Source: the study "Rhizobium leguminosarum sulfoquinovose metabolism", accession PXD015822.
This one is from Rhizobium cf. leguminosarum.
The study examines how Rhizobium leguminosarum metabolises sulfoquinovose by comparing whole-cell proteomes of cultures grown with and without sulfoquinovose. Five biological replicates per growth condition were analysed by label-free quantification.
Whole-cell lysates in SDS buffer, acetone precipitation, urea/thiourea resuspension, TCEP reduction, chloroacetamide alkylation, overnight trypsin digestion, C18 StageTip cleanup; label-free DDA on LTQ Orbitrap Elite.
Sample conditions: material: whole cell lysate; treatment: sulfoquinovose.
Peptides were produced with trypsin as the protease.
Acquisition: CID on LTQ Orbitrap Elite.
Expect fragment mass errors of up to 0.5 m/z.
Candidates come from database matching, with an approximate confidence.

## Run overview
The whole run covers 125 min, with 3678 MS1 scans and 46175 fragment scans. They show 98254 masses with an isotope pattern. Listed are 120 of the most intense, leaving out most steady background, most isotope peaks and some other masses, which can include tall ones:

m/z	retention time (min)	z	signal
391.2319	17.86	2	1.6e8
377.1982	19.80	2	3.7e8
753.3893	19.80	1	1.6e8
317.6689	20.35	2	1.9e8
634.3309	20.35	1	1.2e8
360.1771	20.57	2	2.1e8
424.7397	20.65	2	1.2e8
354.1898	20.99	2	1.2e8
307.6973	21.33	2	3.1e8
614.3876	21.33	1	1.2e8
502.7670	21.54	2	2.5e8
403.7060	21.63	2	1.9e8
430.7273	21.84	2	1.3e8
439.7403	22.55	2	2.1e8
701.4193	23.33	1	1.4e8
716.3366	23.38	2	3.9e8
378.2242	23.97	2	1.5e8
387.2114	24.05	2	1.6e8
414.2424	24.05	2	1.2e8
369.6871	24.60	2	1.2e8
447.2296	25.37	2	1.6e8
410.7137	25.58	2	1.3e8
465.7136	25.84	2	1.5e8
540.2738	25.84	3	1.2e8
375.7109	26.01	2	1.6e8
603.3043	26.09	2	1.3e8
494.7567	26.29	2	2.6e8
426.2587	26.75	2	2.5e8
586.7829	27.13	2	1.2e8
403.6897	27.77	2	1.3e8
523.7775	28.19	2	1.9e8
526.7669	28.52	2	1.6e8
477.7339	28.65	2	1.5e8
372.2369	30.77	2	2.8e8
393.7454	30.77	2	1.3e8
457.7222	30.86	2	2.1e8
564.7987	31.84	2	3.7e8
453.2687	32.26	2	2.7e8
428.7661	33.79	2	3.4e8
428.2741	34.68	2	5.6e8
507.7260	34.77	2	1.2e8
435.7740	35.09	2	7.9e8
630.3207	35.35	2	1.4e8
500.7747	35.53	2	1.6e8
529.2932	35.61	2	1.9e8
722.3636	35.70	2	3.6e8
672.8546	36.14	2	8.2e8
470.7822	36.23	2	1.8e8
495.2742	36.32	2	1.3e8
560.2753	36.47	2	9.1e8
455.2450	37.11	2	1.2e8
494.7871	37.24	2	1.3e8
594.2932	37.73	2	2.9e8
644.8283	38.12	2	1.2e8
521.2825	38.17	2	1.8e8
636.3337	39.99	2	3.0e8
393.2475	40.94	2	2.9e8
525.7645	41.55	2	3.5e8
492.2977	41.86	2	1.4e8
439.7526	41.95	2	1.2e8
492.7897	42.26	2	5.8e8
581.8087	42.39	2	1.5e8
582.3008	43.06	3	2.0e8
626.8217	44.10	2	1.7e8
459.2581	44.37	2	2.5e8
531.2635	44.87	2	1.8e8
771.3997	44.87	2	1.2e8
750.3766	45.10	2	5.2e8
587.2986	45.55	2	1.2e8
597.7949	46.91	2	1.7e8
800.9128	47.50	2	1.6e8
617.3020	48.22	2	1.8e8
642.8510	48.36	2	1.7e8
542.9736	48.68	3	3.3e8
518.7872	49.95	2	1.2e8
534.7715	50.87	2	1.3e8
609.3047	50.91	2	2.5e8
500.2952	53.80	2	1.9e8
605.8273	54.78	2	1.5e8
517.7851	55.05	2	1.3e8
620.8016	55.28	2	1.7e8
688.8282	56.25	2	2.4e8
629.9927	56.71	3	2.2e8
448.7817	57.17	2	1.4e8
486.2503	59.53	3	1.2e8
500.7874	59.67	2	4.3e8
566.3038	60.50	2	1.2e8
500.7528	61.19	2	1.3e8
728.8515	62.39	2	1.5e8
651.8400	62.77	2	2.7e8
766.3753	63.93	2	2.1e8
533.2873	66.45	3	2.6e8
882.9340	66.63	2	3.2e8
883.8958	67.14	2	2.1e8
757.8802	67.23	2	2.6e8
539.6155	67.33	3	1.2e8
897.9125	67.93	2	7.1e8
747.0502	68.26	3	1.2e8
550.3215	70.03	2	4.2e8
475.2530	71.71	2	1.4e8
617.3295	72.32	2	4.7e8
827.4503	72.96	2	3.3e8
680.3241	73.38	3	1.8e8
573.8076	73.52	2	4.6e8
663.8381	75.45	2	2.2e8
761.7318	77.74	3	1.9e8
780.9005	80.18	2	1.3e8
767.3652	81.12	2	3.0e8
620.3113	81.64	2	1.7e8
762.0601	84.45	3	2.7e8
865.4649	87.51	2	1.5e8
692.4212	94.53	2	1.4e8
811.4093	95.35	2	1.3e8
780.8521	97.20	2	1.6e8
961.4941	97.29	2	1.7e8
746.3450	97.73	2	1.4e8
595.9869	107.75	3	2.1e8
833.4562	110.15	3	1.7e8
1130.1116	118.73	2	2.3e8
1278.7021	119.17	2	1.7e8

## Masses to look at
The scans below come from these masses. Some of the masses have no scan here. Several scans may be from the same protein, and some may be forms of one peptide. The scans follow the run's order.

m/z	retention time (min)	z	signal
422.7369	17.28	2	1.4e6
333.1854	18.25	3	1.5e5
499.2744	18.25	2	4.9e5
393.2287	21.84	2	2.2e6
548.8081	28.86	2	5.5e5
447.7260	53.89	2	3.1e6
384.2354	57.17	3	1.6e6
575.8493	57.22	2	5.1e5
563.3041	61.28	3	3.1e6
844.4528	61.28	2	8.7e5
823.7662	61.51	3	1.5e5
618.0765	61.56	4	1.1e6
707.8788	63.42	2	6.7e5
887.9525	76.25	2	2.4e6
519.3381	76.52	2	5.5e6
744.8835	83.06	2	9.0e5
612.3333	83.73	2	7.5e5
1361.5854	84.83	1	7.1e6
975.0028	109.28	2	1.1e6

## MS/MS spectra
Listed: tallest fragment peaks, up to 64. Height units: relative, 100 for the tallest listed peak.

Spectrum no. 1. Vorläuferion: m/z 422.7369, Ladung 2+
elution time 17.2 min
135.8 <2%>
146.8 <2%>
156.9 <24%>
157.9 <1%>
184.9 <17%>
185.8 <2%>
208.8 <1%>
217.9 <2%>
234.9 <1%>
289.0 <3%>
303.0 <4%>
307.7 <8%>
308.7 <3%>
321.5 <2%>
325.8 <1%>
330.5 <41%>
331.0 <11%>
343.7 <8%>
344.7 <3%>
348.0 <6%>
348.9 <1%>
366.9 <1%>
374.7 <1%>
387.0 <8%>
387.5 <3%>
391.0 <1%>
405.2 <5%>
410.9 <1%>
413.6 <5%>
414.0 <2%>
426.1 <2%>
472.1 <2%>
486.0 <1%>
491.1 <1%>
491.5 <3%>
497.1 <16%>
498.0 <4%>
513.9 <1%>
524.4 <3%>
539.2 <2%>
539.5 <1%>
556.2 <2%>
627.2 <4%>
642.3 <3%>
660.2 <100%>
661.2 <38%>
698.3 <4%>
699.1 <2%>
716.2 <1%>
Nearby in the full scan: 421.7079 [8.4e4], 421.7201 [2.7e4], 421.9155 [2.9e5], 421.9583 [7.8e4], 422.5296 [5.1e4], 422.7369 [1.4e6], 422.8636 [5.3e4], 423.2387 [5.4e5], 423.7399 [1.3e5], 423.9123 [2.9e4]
Ions assigned: 289.0 [y3 +AAK] | 426.1 [y4 +H] | 497.1 [y5 +A] | 660.2 [y6 +Y] | 330.5 [y6^2] | 184.9 [b2 +AI] | 348.0 [b3 +Y] | 556.2 [b5 +AH] | 627.2 [b6 +A] | 698.3 [b7 +A] | 156.9 [a2] | 413.6 [prec-H2O^2] | 498.0 [y5+i] | 661.2 [y6+i] | 699.1 [b7+i]
Possible identities:
* AIYAHAAK 0.99
Protein: Diaminopimelate decarboxylase (lysA, A0A7Y2R8A4, Rhizobium laguerreae)

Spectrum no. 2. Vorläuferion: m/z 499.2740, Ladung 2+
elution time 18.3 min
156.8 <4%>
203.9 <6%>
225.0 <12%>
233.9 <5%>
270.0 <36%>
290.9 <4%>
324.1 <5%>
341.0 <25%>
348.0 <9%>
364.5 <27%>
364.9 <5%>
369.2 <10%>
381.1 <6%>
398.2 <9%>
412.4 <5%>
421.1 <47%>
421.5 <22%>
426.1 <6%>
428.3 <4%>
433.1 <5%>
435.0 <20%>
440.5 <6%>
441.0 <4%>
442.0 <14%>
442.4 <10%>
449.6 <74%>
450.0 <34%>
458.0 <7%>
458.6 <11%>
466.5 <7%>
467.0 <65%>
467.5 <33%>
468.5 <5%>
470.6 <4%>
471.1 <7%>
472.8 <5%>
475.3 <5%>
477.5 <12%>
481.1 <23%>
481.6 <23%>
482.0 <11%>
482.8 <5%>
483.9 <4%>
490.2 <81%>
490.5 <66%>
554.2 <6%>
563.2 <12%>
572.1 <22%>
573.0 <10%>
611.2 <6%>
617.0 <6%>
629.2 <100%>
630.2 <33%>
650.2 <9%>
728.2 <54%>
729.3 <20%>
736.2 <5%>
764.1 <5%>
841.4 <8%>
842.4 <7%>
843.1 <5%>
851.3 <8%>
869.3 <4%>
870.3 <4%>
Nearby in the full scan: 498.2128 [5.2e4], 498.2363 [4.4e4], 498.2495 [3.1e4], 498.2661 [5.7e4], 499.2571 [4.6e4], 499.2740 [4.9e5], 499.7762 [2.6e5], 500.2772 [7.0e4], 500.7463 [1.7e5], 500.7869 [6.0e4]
Ions assigned: 203.9 [y2 +GK] | 290.9 [y3 +S] | 348.0 [y4 +G] | 435.0 [y5 +S] | 572.1 [y6 +H] | 629.2 [y7 +G] | 728.2 [y8 +V] | 364.5 [y8^2] | 841.4 [y9 +L] | 421.1 [y9^2] | 449.6 [y10^2 +G] | 270.0 [b3 +VGL] | 369.2 [b4 +V] | 426.1 [b5 +G] | 563.2 [b6 +H] | 650.2 [b7 +S] | 851.3 [b10 +GSG] | 554.2 [y6-H2O] | 611.2 [y7-H2O] | 341.0 [a4] | 490.2 [prec-H2O^2] | 573.0 [y6+i] | 630.2 [y7+i] | 729.3 [y8+i]
Possible identities:
* VGLVGHSGSGK 0.99
Protein: Multidrug ABC transporter ATP-binding protein (A4A59_10070, A0A154IPB9, Rhizobium leguminosarum)

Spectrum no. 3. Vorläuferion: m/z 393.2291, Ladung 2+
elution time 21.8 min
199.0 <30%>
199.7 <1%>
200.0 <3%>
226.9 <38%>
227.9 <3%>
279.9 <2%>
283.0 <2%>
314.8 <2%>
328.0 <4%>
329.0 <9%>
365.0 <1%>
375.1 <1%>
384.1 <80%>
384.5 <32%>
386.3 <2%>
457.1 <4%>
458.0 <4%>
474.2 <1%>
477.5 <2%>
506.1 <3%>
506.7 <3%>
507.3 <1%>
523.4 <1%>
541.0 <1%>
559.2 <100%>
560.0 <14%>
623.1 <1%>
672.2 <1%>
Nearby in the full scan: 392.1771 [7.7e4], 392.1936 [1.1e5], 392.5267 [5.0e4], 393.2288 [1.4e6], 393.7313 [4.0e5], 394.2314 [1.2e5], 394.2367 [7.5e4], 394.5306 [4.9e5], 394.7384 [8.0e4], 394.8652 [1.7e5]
Ions assigned: 329.0 [y3 +PGR] | 559.2 [y5 +TE] | 279.9 [y5^2] | 226.9 [b2 +II] | 328.0 [b3 +T] | 457.1 [b4 +E] | 199.0 [a2] | 384.1 [prec-H2O^2] | 560.0 [y5+i]
Possible identities:
* IITEPGR 0.60
Protein: Diaminopimelate decarboxylase (lysA, A0A7Y2R8A4, Rhizobium laguerreae), if the peptide is right

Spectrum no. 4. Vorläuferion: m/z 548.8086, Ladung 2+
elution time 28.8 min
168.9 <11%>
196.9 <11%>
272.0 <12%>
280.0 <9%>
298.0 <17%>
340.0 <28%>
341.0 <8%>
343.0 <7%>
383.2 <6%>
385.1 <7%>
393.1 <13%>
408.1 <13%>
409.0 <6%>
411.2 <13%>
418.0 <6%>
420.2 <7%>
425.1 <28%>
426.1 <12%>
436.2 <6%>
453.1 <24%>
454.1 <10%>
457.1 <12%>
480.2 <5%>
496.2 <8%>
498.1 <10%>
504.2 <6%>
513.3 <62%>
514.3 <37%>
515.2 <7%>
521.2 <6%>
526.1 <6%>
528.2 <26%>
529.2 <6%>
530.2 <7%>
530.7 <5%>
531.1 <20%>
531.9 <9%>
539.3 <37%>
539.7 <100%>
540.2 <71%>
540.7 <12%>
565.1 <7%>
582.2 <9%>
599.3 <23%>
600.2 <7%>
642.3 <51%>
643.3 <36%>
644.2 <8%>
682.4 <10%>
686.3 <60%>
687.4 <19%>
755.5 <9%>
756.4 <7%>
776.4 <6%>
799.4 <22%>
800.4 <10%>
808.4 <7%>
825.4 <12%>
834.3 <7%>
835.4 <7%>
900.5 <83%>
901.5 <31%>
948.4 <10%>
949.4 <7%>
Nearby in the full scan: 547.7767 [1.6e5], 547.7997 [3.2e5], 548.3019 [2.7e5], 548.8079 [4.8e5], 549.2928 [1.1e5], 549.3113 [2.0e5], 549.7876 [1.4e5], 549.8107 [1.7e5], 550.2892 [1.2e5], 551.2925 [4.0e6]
Ions assigned: 272.0 [y2 +PR] | 343.0 [y3 +A] | 457.1 [y4 +N] | 528.2 [y5 +A] | 599.3 [y6 +A] | 686.3 [y7 +S] | 799.4 [y8 +I] | 900.5 [y9 +T] | 298.0 [b3 +PVT] | 411.2 [b4 +I] | 498.1 [b5 +S] | 825.4 [b9] | 280.0 [b3-H2O] | 480.2 [b5-H2O] | 808.4 [b9-NH3] | 383.2 [a4] | 539.7 [prec-H2O^2] | 529.2 [y5+i] | 600.2 [y6+i] | 687.4 [y7+i] | 800.4 [y8+i] | 901.5 [y9+i]
Possible identities:
* PVTISAANAPR 0.99
Protein: Diaminopimelate decarboxylase (lysA, A0A7Y2R8A4, Rhizobium laguerreae)

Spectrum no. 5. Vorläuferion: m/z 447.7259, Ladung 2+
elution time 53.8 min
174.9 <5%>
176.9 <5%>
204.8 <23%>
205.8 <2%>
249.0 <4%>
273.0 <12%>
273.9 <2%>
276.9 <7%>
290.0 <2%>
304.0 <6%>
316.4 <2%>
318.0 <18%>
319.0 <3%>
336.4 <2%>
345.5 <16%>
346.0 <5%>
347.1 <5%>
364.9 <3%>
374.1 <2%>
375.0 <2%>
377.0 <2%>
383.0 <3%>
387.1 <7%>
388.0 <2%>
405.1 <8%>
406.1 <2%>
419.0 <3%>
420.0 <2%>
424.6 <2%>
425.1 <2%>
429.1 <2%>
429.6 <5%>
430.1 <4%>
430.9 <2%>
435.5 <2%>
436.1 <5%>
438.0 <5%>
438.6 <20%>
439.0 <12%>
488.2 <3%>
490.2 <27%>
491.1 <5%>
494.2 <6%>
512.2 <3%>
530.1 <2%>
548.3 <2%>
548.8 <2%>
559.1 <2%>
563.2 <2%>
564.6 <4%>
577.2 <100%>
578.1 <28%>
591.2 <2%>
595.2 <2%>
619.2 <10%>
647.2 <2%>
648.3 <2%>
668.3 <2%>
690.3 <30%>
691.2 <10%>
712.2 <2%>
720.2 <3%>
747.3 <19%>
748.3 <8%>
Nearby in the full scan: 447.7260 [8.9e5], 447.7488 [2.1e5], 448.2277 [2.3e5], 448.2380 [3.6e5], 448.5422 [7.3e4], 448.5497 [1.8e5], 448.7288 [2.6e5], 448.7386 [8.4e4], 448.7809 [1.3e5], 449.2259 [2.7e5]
Ions assigned: 304.0 [y2 +ER] | 490.2 [y3 +W] | 577.2 [y4 +S] | 690.3 [y5 +I] | 345.5 [y5^2] | 747.3 [y6 +G] | 204.8 [b2 +FG] | 318.0 [b3 +I] | 405.1 [b4 +S] | 591.2 [b5 +W] | 720.2 [b6 +E] | 387.1 [b4-H2O] | 290.0 [a3] | 438.6 [prec-H2O^2] | 388.0 [b4-H2O+i] | 406.1 [b4+i] | 491.1 [y3+i] | 578.1 [y4+i] | 691.2 [y5+i] | 748.3 [y6+i]
Possible identities:
* FGISWER 0.99
Protein: Diaminopimelate decarboxylase (lysA, A0A7Y2R8A4, Rhizobium laguerreae)

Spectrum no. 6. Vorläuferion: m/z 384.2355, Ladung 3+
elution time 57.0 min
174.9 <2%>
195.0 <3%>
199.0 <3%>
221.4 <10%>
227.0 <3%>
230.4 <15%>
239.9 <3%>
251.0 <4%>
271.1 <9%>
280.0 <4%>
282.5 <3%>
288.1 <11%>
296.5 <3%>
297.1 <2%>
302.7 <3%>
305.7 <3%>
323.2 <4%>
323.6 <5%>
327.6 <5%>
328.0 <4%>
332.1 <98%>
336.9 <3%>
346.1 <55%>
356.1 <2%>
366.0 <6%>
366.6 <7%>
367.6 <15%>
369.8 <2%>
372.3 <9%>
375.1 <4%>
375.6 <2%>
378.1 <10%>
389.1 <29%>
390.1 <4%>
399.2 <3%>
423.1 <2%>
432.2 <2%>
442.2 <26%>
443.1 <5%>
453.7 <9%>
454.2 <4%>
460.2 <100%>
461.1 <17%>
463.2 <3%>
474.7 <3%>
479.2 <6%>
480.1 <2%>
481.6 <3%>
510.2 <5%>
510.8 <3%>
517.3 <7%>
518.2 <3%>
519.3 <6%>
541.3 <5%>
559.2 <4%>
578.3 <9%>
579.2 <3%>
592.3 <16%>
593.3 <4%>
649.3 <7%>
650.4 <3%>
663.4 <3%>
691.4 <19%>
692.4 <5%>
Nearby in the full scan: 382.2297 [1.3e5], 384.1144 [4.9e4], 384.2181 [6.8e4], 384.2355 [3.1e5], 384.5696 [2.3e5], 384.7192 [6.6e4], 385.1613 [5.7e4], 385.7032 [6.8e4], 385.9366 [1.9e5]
Ions assigned: 288.1 [y2 +LR] | 389.1 [y3 +T] | 460.2 [y4 +A] | 559.2 [y5 +V] | 519.3 [y9^2] | 227.0 [b2 +LL] | 479.2 [b4 +HD] | 592.3 [b5 +L] | 691.4 [b6 +V] | 442.2 [y4-H2O] | 453.7 [y8-H2O^2] | 271.1 [y2-NH3 or y5-H2O^2] | 346.1 [b6^2 or b3-H2O] | 378.1 [prec-H2O^3] | 390.1 [y3+i] | 443.1 [y4-H2O+i] | 461.1 [y4+i] | 480.1 [b4+i] | 593.3 [b5+i] | 692.4 [b6+i]
Possible identities:
* LLHDLVATLR 0.99
Protein: Diaminopimelate decarboxylase (lysA, A0A7Y2R8A4, Rhizobium laguerreae)

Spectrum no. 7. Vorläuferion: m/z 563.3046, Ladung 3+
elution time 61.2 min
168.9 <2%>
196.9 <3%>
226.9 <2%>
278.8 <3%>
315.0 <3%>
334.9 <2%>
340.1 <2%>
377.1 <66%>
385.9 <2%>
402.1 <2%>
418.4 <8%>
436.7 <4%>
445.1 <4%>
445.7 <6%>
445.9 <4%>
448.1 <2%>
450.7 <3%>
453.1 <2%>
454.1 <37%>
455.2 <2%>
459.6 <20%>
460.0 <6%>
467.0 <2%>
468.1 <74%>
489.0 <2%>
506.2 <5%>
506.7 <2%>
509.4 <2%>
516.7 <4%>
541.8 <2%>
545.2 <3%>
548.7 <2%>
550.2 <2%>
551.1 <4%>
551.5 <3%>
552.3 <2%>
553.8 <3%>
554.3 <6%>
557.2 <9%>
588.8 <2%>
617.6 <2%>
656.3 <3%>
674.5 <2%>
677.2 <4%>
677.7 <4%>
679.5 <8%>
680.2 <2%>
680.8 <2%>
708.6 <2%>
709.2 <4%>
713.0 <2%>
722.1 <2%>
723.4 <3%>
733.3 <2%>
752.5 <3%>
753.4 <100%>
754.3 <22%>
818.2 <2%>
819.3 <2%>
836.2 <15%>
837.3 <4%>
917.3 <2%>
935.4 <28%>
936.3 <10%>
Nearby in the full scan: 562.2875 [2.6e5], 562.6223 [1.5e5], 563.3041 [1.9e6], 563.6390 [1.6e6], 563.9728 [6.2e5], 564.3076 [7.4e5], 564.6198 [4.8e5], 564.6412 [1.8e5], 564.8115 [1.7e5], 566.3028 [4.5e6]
Ions assigned: 557.2 [y5] | 656.3 [y6 +V] | 753.4 [y7 +P] | 377.1 [y7^2] | 836.2 [b8] | 935.4 [b9 +V] | 468.1 [b9^2] | 516.7 [b10^2 +P] | 679.5 [b13^2 +VPE] | 819.3 [b8-NH3] | 459.6 [b9-NH3^2 or b9-H2O^2] | 754.3 [y7+i] | 837.3 [b8+i] | 936.3 [b9+i]
Possible identities:
* DGVLHAENVPVPEIAK 0.99
Protein: Diaminopimelate decarboxylase (lysA, A0A7Y2R8A4, Rhizobium laguerreae)

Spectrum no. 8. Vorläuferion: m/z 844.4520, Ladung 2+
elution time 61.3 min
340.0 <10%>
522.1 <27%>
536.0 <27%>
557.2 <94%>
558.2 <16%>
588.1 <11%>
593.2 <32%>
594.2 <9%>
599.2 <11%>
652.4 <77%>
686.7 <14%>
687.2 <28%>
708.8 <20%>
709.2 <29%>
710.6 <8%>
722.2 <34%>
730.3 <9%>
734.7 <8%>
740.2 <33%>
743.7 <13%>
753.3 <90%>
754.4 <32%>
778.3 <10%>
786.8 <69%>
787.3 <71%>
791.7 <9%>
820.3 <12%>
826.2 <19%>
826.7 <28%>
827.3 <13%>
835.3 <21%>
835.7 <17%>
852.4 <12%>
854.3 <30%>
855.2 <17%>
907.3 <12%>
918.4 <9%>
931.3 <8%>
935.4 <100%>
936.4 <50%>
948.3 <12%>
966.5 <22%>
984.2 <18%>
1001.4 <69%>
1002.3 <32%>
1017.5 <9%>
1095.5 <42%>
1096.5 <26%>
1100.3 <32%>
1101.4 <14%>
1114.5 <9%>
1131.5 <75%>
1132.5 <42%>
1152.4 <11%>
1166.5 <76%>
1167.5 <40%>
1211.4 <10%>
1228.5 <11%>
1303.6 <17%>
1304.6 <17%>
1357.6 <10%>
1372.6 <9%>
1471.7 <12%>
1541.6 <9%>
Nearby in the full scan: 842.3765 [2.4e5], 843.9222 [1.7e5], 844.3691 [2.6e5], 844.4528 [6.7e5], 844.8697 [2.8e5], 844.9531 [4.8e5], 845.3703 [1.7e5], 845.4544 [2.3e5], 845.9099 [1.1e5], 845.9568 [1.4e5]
Same neutral mass as scan 7, at another charge and at about the same time. The peaks in common include that scan's b9, y5 and y7.
Ions assigned: 557.2 [y5] | 753.3 [y7 +PV] | 852.4 [y8 +V] | 966.5 [y9 +N] | 1095.5 [y10 +E] | 1166.5 [y11 +A] | 1303.6 [y12 +H] | 652.4 [y12^2] | 708.8 [y13^2 +L] | 787.3 [y15^2 +GV] | 522.1 [b5] | 593.2 [b6 +A] | 722.2 [b7 +E] | 935.4 [b9 +NV] | 1131.5 [b11 +PV] | 1228.5 [b12 +P] | 1357.6 [b13 +E] | 1541.6 [b15 +IA] | 1114.5 [b11-NH3] | 835.3 [prec-H2O^2] | 558.2 [y5+i] | 594.2 [b6+i] | 754.4 [y7+i] | 936.4 [b9+i] | 1096.5 [y10+i] | 1132.5 [b11+i] | 1167.5 [y11+i] | 1304.6 [y12+i]
Possible identities:
* DGVLHAENVPVPEIAK 0.99
Protein: Diaminopimelate decarboxylase (lysA, A0A7Y2R8A4, Rhizobium laguerreae)

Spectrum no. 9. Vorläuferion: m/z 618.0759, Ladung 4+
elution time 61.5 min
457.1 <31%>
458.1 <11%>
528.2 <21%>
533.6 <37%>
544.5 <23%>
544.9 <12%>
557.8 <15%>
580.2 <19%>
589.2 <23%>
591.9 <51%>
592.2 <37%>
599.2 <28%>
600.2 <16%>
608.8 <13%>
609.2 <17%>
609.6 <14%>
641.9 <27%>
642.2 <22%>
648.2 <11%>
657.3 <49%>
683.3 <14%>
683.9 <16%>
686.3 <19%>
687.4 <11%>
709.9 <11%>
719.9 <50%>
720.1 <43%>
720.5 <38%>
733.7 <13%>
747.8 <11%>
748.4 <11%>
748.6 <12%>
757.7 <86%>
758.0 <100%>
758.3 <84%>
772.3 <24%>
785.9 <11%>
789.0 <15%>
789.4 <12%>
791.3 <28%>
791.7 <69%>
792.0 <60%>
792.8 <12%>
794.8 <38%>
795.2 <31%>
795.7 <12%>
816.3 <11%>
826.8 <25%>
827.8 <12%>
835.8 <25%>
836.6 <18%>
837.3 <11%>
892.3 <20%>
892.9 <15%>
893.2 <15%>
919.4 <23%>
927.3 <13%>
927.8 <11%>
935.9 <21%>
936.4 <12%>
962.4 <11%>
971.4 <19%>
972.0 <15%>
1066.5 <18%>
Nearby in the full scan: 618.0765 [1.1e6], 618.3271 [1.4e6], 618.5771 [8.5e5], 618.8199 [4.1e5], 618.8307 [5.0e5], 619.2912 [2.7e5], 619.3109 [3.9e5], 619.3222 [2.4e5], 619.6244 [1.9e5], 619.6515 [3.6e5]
Compared with scan 4, the neutral mass is about 1372.67 Da heavier. Recurring here: that scan's y4, y5 and y7.
Ions assigned: 457.1 [y4] | 528.2 [y5 +A] | 686.3 [y7 +SA] | 720.1 [y19^3] | 758.0 [y20^3 +L] | 791.7 [y21^3 +T] | 935.9 [b16^2] | 971.4 [b17^2 +A] | 599.2 [y6 or y16^3] | 458.1 [y4+i]
Possible identities:
* PTLYEAYHEIRPVTISAANAPR 0.99
Protein: Diaminopimelate decarboxylase (lysA, A0A7Y2R8A4, Rhizobium laguerreae)

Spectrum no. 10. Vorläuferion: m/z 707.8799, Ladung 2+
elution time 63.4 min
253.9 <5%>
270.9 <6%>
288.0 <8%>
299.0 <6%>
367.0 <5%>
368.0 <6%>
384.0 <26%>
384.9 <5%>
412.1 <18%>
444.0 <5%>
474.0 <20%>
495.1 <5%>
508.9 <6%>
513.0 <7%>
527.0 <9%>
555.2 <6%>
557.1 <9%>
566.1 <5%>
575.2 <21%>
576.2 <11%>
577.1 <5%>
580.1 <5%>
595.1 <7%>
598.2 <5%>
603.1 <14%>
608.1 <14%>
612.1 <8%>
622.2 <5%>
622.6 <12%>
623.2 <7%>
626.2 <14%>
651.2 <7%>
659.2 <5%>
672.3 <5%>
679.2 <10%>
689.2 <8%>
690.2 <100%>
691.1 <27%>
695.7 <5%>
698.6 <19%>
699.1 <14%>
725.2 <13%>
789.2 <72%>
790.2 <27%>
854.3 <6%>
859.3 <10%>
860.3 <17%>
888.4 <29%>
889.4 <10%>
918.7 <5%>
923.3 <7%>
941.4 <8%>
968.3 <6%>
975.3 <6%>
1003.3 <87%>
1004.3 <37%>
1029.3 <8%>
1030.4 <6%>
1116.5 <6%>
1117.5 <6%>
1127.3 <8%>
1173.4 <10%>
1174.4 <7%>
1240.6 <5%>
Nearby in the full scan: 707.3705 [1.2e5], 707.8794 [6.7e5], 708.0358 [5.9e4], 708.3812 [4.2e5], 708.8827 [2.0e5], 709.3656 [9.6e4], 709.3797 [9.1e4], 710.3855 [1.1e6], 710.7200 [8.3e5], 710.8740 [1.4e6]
Ions assigned: 288.0 [y2 +LR] | 474.0 [y4 +GE] | 603.1 [y5 +E] | 690.2 [y6 +S] | 789.2 [y7 +V] | 888.4 [y8 +V] | 1003.3 [y9 +D] | 1116.5 [y10 +I] | 1173.4 [y11 +G] | 622.6 [y12^2 +A] | 651.2 [y13^2 +G] | 299.0 [b4] | 412.1 [b5 +I] | 527.0 [b6 +D] | 626.2 [b7 +V] | 725.2 [b8 +V] | 941.4 [b10 +SE] | 1127.3 [b12 +GE] | 1240.6 [b13 +L] | 608.1 [b7-H2O] | 923.3 [b10-H2O] | 384.0 [a5] | 598.2 [a7] | 698.6 [prec-H2O^2] | 691.1 [y6+i] | 790.2 [y7+i] | 889.4 [y8+i] | 1004.3 [y9+i] | 1174.4 [y11+i]
Possible identities:
* LGAGIDVVSEGELR 0.99
Protein: Diaminopimelate decarboxylase (lysA, A0A7Y2R8A4, Rhizobium laguerreae)

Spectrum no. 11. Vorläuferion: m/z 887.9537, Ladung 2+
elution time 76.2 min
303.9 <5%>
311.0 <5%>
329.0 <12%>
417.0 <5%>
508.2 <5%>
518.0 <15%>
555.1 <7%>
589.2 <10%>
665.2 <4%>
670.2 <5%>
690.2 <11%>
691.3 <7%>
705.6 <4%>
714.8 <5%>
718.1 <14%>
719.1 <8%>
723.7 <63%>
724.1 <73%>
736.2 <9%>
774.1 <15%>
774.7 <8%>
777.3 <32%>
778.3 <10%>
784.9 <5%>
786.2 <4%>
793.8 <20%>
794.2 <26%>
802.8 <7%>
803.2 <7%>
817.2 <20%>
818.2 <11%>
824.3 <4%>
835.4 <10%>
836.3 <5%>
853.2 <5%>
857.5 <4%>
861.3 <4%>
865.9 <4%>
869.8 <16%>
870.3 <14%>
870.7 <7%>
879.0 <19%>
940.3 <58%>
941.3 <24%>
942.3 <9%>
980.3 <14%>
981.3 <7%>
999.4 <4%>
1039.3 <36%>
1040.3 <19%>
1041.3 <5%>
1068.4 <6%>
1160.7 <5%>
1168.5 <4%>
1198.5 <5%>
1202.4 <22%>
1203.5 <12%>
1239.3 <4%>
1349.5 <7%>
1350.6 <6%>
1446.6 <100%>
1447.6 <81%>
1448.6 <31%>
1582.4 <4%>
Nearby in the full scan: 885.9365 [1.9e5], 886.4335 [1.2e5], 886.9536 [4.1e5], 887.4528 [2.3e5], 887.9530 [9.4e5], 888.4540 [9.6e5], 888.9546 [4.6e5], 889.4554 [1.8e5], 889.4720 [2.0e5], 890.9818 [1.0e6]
Ions assigned: 303.9 [y2 +ER] | 417.0 [y3 +L] | 518.0 [y4 +T] | 589.2 [y5 +A] | 690.2 [y6 +T] | 777.3 [y7 +S] | 940.3 [y8 +Y] | 1039.3 [y9 +V] | 1202.4 [y10 +Y] | 1349.5 [y11 +F] | 1446.6 [y12 +P] | 724.1 [y12^2] | 774.1 [y13^2 +T] | 802.8 [y14^2 +G] | 329.0 [b4] | 736.2 [b7 +PFY] | 835.4 [b8 +V] | 714.8 [y12-H2O^2] | 793.8 [y14-H2O^2] | 311.0 [b4-H2O] | 555.1 [b6-H2O] | 718.1 [b7-H2O] | 817.2 [b8-H2O] | 980.3 [b9-H2O] | 1168.5 [b11-H2O] | 879.0 [prec-H2O^2] | 719.1 [b7-H2O+i] | 778.3 [y7+i] | 818.2 [b8-H2O+i] | 836.3 [b8+i] | 941.3 [y8+i] | 981.3 [b9-H2O+i] | 1040.3 [y9+i] | 1203.5 [y10+i] | 1350.6 [y11+i] | 1447.6 [y12+i]
Possible identities:
* AVGTPFYVYSTATLER 0.99
Protein: Diaminopimelate decarboxylase (lysA, A0A7Y2R8A4, Rhizobium laguerreae)

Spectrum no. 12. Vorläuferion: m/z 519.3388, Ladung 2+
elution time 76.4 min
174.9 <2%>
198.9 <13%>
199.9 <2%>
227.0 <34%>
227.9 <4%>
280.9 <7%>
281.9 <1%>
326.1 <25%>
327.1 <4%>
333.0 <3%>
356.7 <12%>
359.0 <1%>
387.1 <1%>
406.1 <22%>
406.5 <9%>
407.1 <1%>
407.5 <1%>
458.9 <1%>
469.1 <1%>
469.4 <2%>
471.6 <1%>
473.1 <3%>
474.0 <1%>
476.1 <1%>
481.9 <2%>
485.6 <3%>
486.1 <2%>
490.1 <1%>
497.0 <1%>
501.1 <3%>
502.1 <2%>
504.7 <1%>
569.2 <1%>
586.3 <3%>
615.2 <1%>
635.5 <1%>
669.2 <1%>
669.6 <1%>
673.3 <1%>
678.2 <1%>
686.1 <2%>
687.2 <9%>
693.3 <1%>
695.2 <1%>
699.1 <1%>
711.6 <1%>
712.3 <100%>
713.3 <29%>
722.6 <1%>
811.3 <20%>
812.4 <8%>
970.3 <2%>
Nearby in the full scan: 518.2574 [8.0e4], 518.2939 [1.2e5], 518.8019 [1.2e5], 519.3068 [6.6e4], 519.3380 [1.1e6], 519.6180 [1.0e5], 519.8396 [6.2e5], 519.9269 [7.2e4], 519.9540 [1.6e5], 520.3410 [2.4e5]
Ions assigned: 486.1 [y4] | 712.3 [y6 +PE] | 356.7 [y6^2] | 811.3 [y7 +V] | 406.1 [y7^2] | 227.0 [b2 +LL] | 326.1 [b3 +V] | 198.9 [a2] | 713.3 [y6+i] | 812.4 [y7+i]
Possible identities:
* LLVPEVLVR 0.99
Protein: Diaminopimelate decarboxylase (lysA, A0A7Y2R8A4, Rhizobium laguerreae)

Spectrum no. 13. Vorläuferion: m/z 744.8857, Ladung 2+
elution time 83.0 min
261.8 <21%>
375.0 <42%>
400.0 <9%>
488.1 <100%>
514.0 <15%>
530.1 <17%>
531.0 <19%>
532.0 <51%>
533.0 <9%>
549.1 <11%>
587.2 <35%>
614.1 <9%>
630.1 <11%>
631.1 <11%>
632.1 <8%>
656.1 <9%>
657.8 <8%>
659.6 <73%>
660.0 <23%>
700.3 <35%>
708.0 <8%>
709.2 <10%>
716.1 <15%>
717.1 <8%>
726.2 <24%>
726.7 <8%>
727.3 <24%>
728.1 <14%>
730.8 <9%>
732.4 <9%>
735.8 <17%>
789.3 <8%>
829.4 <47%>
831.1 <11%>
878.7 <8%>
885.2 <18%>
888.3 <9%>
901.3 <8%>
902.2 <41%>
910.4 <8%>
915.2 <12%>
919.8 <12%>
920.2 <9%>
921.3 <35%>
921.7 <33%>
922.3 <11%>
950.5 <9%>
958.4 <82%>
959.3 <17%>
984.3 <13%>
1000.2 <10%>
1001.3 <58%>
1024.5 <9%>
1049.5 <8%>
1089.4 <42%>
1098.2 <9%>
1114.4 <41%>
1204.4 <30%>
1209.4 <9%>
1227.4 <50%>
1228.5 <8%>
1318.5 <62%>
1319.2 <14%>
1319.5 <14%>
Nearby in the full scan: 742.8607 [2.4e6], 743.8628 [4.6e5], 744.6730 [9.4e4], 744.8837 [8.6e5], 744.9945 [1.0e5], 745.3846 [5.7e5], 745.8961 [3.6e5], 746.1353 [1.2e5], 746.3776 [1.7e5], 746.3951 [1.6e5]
Ions assigned: 261.8 [y2 +DK] | 375.0 [y3 +L] | 488.1 [y4 +L] | 587.2 [y5 +V] | 700.3 [y6 +L] | 829.4 [y7 +E] | 958.4 [y8 +E] | 1089.4 [y9 +M] | 1204.4 [y10 +D] | 1318.5 [y11 +N] | 659.6 [y11^2] | 709.2 [y12^2 +V] | 400.0 [b4] | 531.0 [b5 +M] | 660.0 [b6 +E] | 789.3 [b7 +E] | 902.2 [b8 +L] | 1001.3 [b9 +V] | 1114.4 [b10 +L] | 1227.4 [b11 +L] | 514.0 [b5-NH3] | 885.2 [b8-NH3] | 984.3 [b9-NH3] | 1209.4 [b11-H2O] | 735.8 [prec-H2O^2] | 959.3 [y8+i] | 1228.5 [b11+i]
Possible identities:
* AVNDMEELVLLDK 0.99
Protein: Multidrug ABC transporter ATP-binding protein (A4A59_10070, A0A154IPB9, Rhizobium leguminosarum)

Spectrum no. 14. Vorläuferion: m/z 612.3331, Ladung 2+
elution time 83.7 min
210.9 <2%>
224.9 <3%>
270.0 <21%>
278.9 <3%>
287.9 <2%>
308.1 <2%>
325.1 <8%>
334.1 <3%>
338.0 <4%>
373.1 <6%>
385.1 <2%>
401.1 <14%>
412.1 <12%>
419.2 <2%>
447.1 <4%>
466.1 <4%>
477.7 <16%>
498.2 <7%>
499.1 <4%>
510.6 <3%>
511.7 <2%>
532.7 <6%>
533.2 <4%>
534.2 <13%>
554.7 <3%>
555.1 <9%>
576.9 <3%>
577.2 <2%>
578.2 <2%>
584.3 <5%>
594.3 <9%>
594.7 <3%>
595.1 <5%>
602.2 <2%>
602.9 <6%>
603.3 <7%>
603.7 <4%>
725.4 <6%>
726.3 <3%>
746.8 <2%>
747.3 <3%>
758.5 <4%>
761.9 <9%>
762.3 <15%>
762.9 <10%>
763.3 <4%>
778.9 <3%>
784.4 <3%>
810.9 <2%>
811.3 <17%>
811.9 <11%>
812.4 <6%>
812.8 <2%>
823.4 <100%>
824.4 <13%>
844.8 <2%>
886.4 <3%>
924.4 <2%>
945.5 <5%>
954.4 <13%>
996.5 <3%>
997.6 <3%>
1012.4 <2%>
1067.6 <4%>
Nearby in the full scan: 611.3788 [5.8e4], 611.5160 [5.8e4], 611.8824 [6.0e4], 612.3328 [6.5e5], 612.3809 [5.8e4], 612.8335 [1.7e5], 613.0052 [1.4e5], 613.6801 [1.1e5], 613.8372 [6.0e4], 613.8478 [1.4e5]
Ions assigned: 338.0 [y2 +YR] | 466.1 [y3 +Q] | 823.4 [y6 +PIF] | 412.1 [y6^2] | 954.4 [y7 +M] | 477.7 [y7^2] | 1067.6 [y8 +L] | 534.2 [y8^2] | 270.0 [b3 +GVL] | 401.1 [b4 +M] | 498.2 [b5 +P] | 758.5 [b7 +IF] | 886.4 [b8 +Q] | 594.3 [b6-NH3] | 373.1 [a4] | 603.3 [prec-H2O^2] | 824.4 [y6+i]
Possible identities:
* GVLMPIFQYR 0.99
Protein: Putative dehydrogenase (CUJ84_Chr004858, A0A2K9ZA96, Rhizobium leguminosarum)

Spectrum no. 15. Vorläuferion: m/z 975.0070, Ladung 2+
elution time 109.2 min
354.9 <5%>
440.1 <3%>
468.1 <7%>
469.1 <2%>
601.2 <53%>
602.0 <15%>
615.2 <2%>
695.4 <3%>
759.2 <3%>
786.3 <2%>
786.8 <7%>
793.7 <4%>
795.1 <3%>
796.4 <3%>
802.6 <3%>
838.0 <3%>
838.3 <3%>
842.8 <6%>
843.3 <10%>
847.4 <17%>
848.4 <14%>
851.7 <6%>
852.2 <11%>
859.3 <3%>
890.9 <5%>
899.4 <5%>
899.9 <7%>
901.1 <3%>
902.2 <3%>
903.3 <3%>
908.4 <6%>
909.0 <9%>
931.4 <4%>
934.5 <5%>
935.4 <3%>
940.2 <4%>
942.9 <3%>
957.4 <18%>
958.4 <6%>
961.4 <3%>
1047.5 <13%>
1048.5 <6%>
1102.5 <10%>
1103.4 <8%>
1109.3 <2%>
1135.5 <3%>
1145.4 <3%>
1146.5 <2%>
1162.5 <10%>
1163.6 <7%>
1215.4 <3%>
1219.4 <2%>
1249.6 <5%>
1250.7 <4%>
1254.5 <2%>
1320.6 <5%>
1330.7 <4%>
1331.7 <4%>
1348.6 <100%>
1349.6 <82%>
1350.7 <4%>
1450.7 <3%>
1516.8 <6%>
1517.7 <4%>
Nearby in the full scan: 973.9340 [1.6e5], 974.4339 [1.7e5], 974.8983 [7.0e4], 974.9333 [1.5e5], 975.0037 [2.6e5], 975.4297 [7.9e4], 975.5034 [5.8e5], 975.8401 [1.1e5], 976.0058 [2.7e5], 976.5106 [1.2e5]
Ions assigned: 601.2 [y5] | 1102.5 [y10] | 847.4 [b7] | 934.5 [b8 +S] | 1047.5 [b9 +L] | 1162.5 [b10 +D] | 1249.6 [b11 +S] | 1348.6 [b12 +V] | 1516.8 [b14 +PA] | 852.2 [b15^2 +W] | 909.0 [b16^2 +L] | 1330.7 [b12-H2O] | 1331.7 [b12-NH3] | 1320.6 [a12] | 602.0 [y5+i] | 935.4 [b8+i] | 1048.5 [b9+i] | 1103.4 [y10+i] | 1163.6 [b10+i] | 1250.7 [b11+i] | 1349.6 [b12+i] | 1517.7 [b14+i]
Possible identities:
* RTYAELISLDSVPAWLD 0.95
Protein: Diaminopimelate decarboxylase (lysA, A0A7Y2R8A4, Rhizobium laguerreae)

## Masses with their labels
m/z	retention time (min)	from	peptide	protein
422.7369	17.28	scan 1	AIYAHAAK	lysA
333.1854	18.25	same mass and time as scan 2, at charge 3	VGLVGHSGSGK	Multidrug ABC transporter ATP-binding protein (A0A154IPB9)
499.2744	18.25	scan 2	VGLVGHSGSGK	Multidrug ABC transporter ATP-binding protein (A0A154IPB9)
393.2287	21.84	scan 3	IITEPGR (uncertain)	lysA, if the peptide is right
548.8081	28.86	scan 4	PVTISAANAPR	lysA
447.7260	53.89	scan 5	FGISWER	lysA
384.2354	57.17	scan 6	LLHDLVATLR	lysA
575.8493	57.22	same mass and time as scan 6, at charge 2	LLHDLVATLR	lysA
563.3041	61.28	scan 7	DGVLHAENVPVPEIAK	lysA
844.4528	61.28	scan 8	DGVLHAENVPVPEIAK	lysA
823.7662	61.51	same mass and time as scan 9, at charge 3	PTLYEAYHEIRPVTISAANAPR	lysA
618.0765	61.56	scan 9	PTLYEAYHEIRPVTISAANAPR	lysA
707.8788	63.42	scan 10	LGAGIDVVSEGELR	lysA
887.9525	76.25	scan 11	AVGTPFYVYSTATLER	lysA
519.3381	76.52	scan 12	LLVPEVLVR	lysA
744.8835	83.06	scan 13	AVNDMEELVLLDK	Multidrug ABC transporter ATP-binding protein (A0A154IPB9)
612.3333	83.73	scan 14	GVLMPIFQYR	Putative dehydrogenase (A0A2K9ZA96)
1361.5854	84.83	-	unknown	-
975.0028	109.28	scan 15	RTYAELISLDSVPAWLD	lysA

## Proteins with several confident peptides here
- Scans 1, 4, 5, 6, 7, 8, 9, 10, 11, 12 and 15: 10 peptides of Diaminopimelate decarboxylase (lysA, A0A7Y2R8A4, Rhizobium laguerreae). These scans cover residues 8-39, 74-87, 171-177, 180-187, 216-225, 315-336, 387-395 and 406-422 of its 422 residues. Scan 3 may belong here too.
- Scans 2 and 13: 2 peptides of Multidrug ABC transporter ATP-binding protein (A4A59_10070, A0A154IPB9, Rhizobium leguminosarum). These scans cover residues 316-328 and 379-389 of its 596 residues.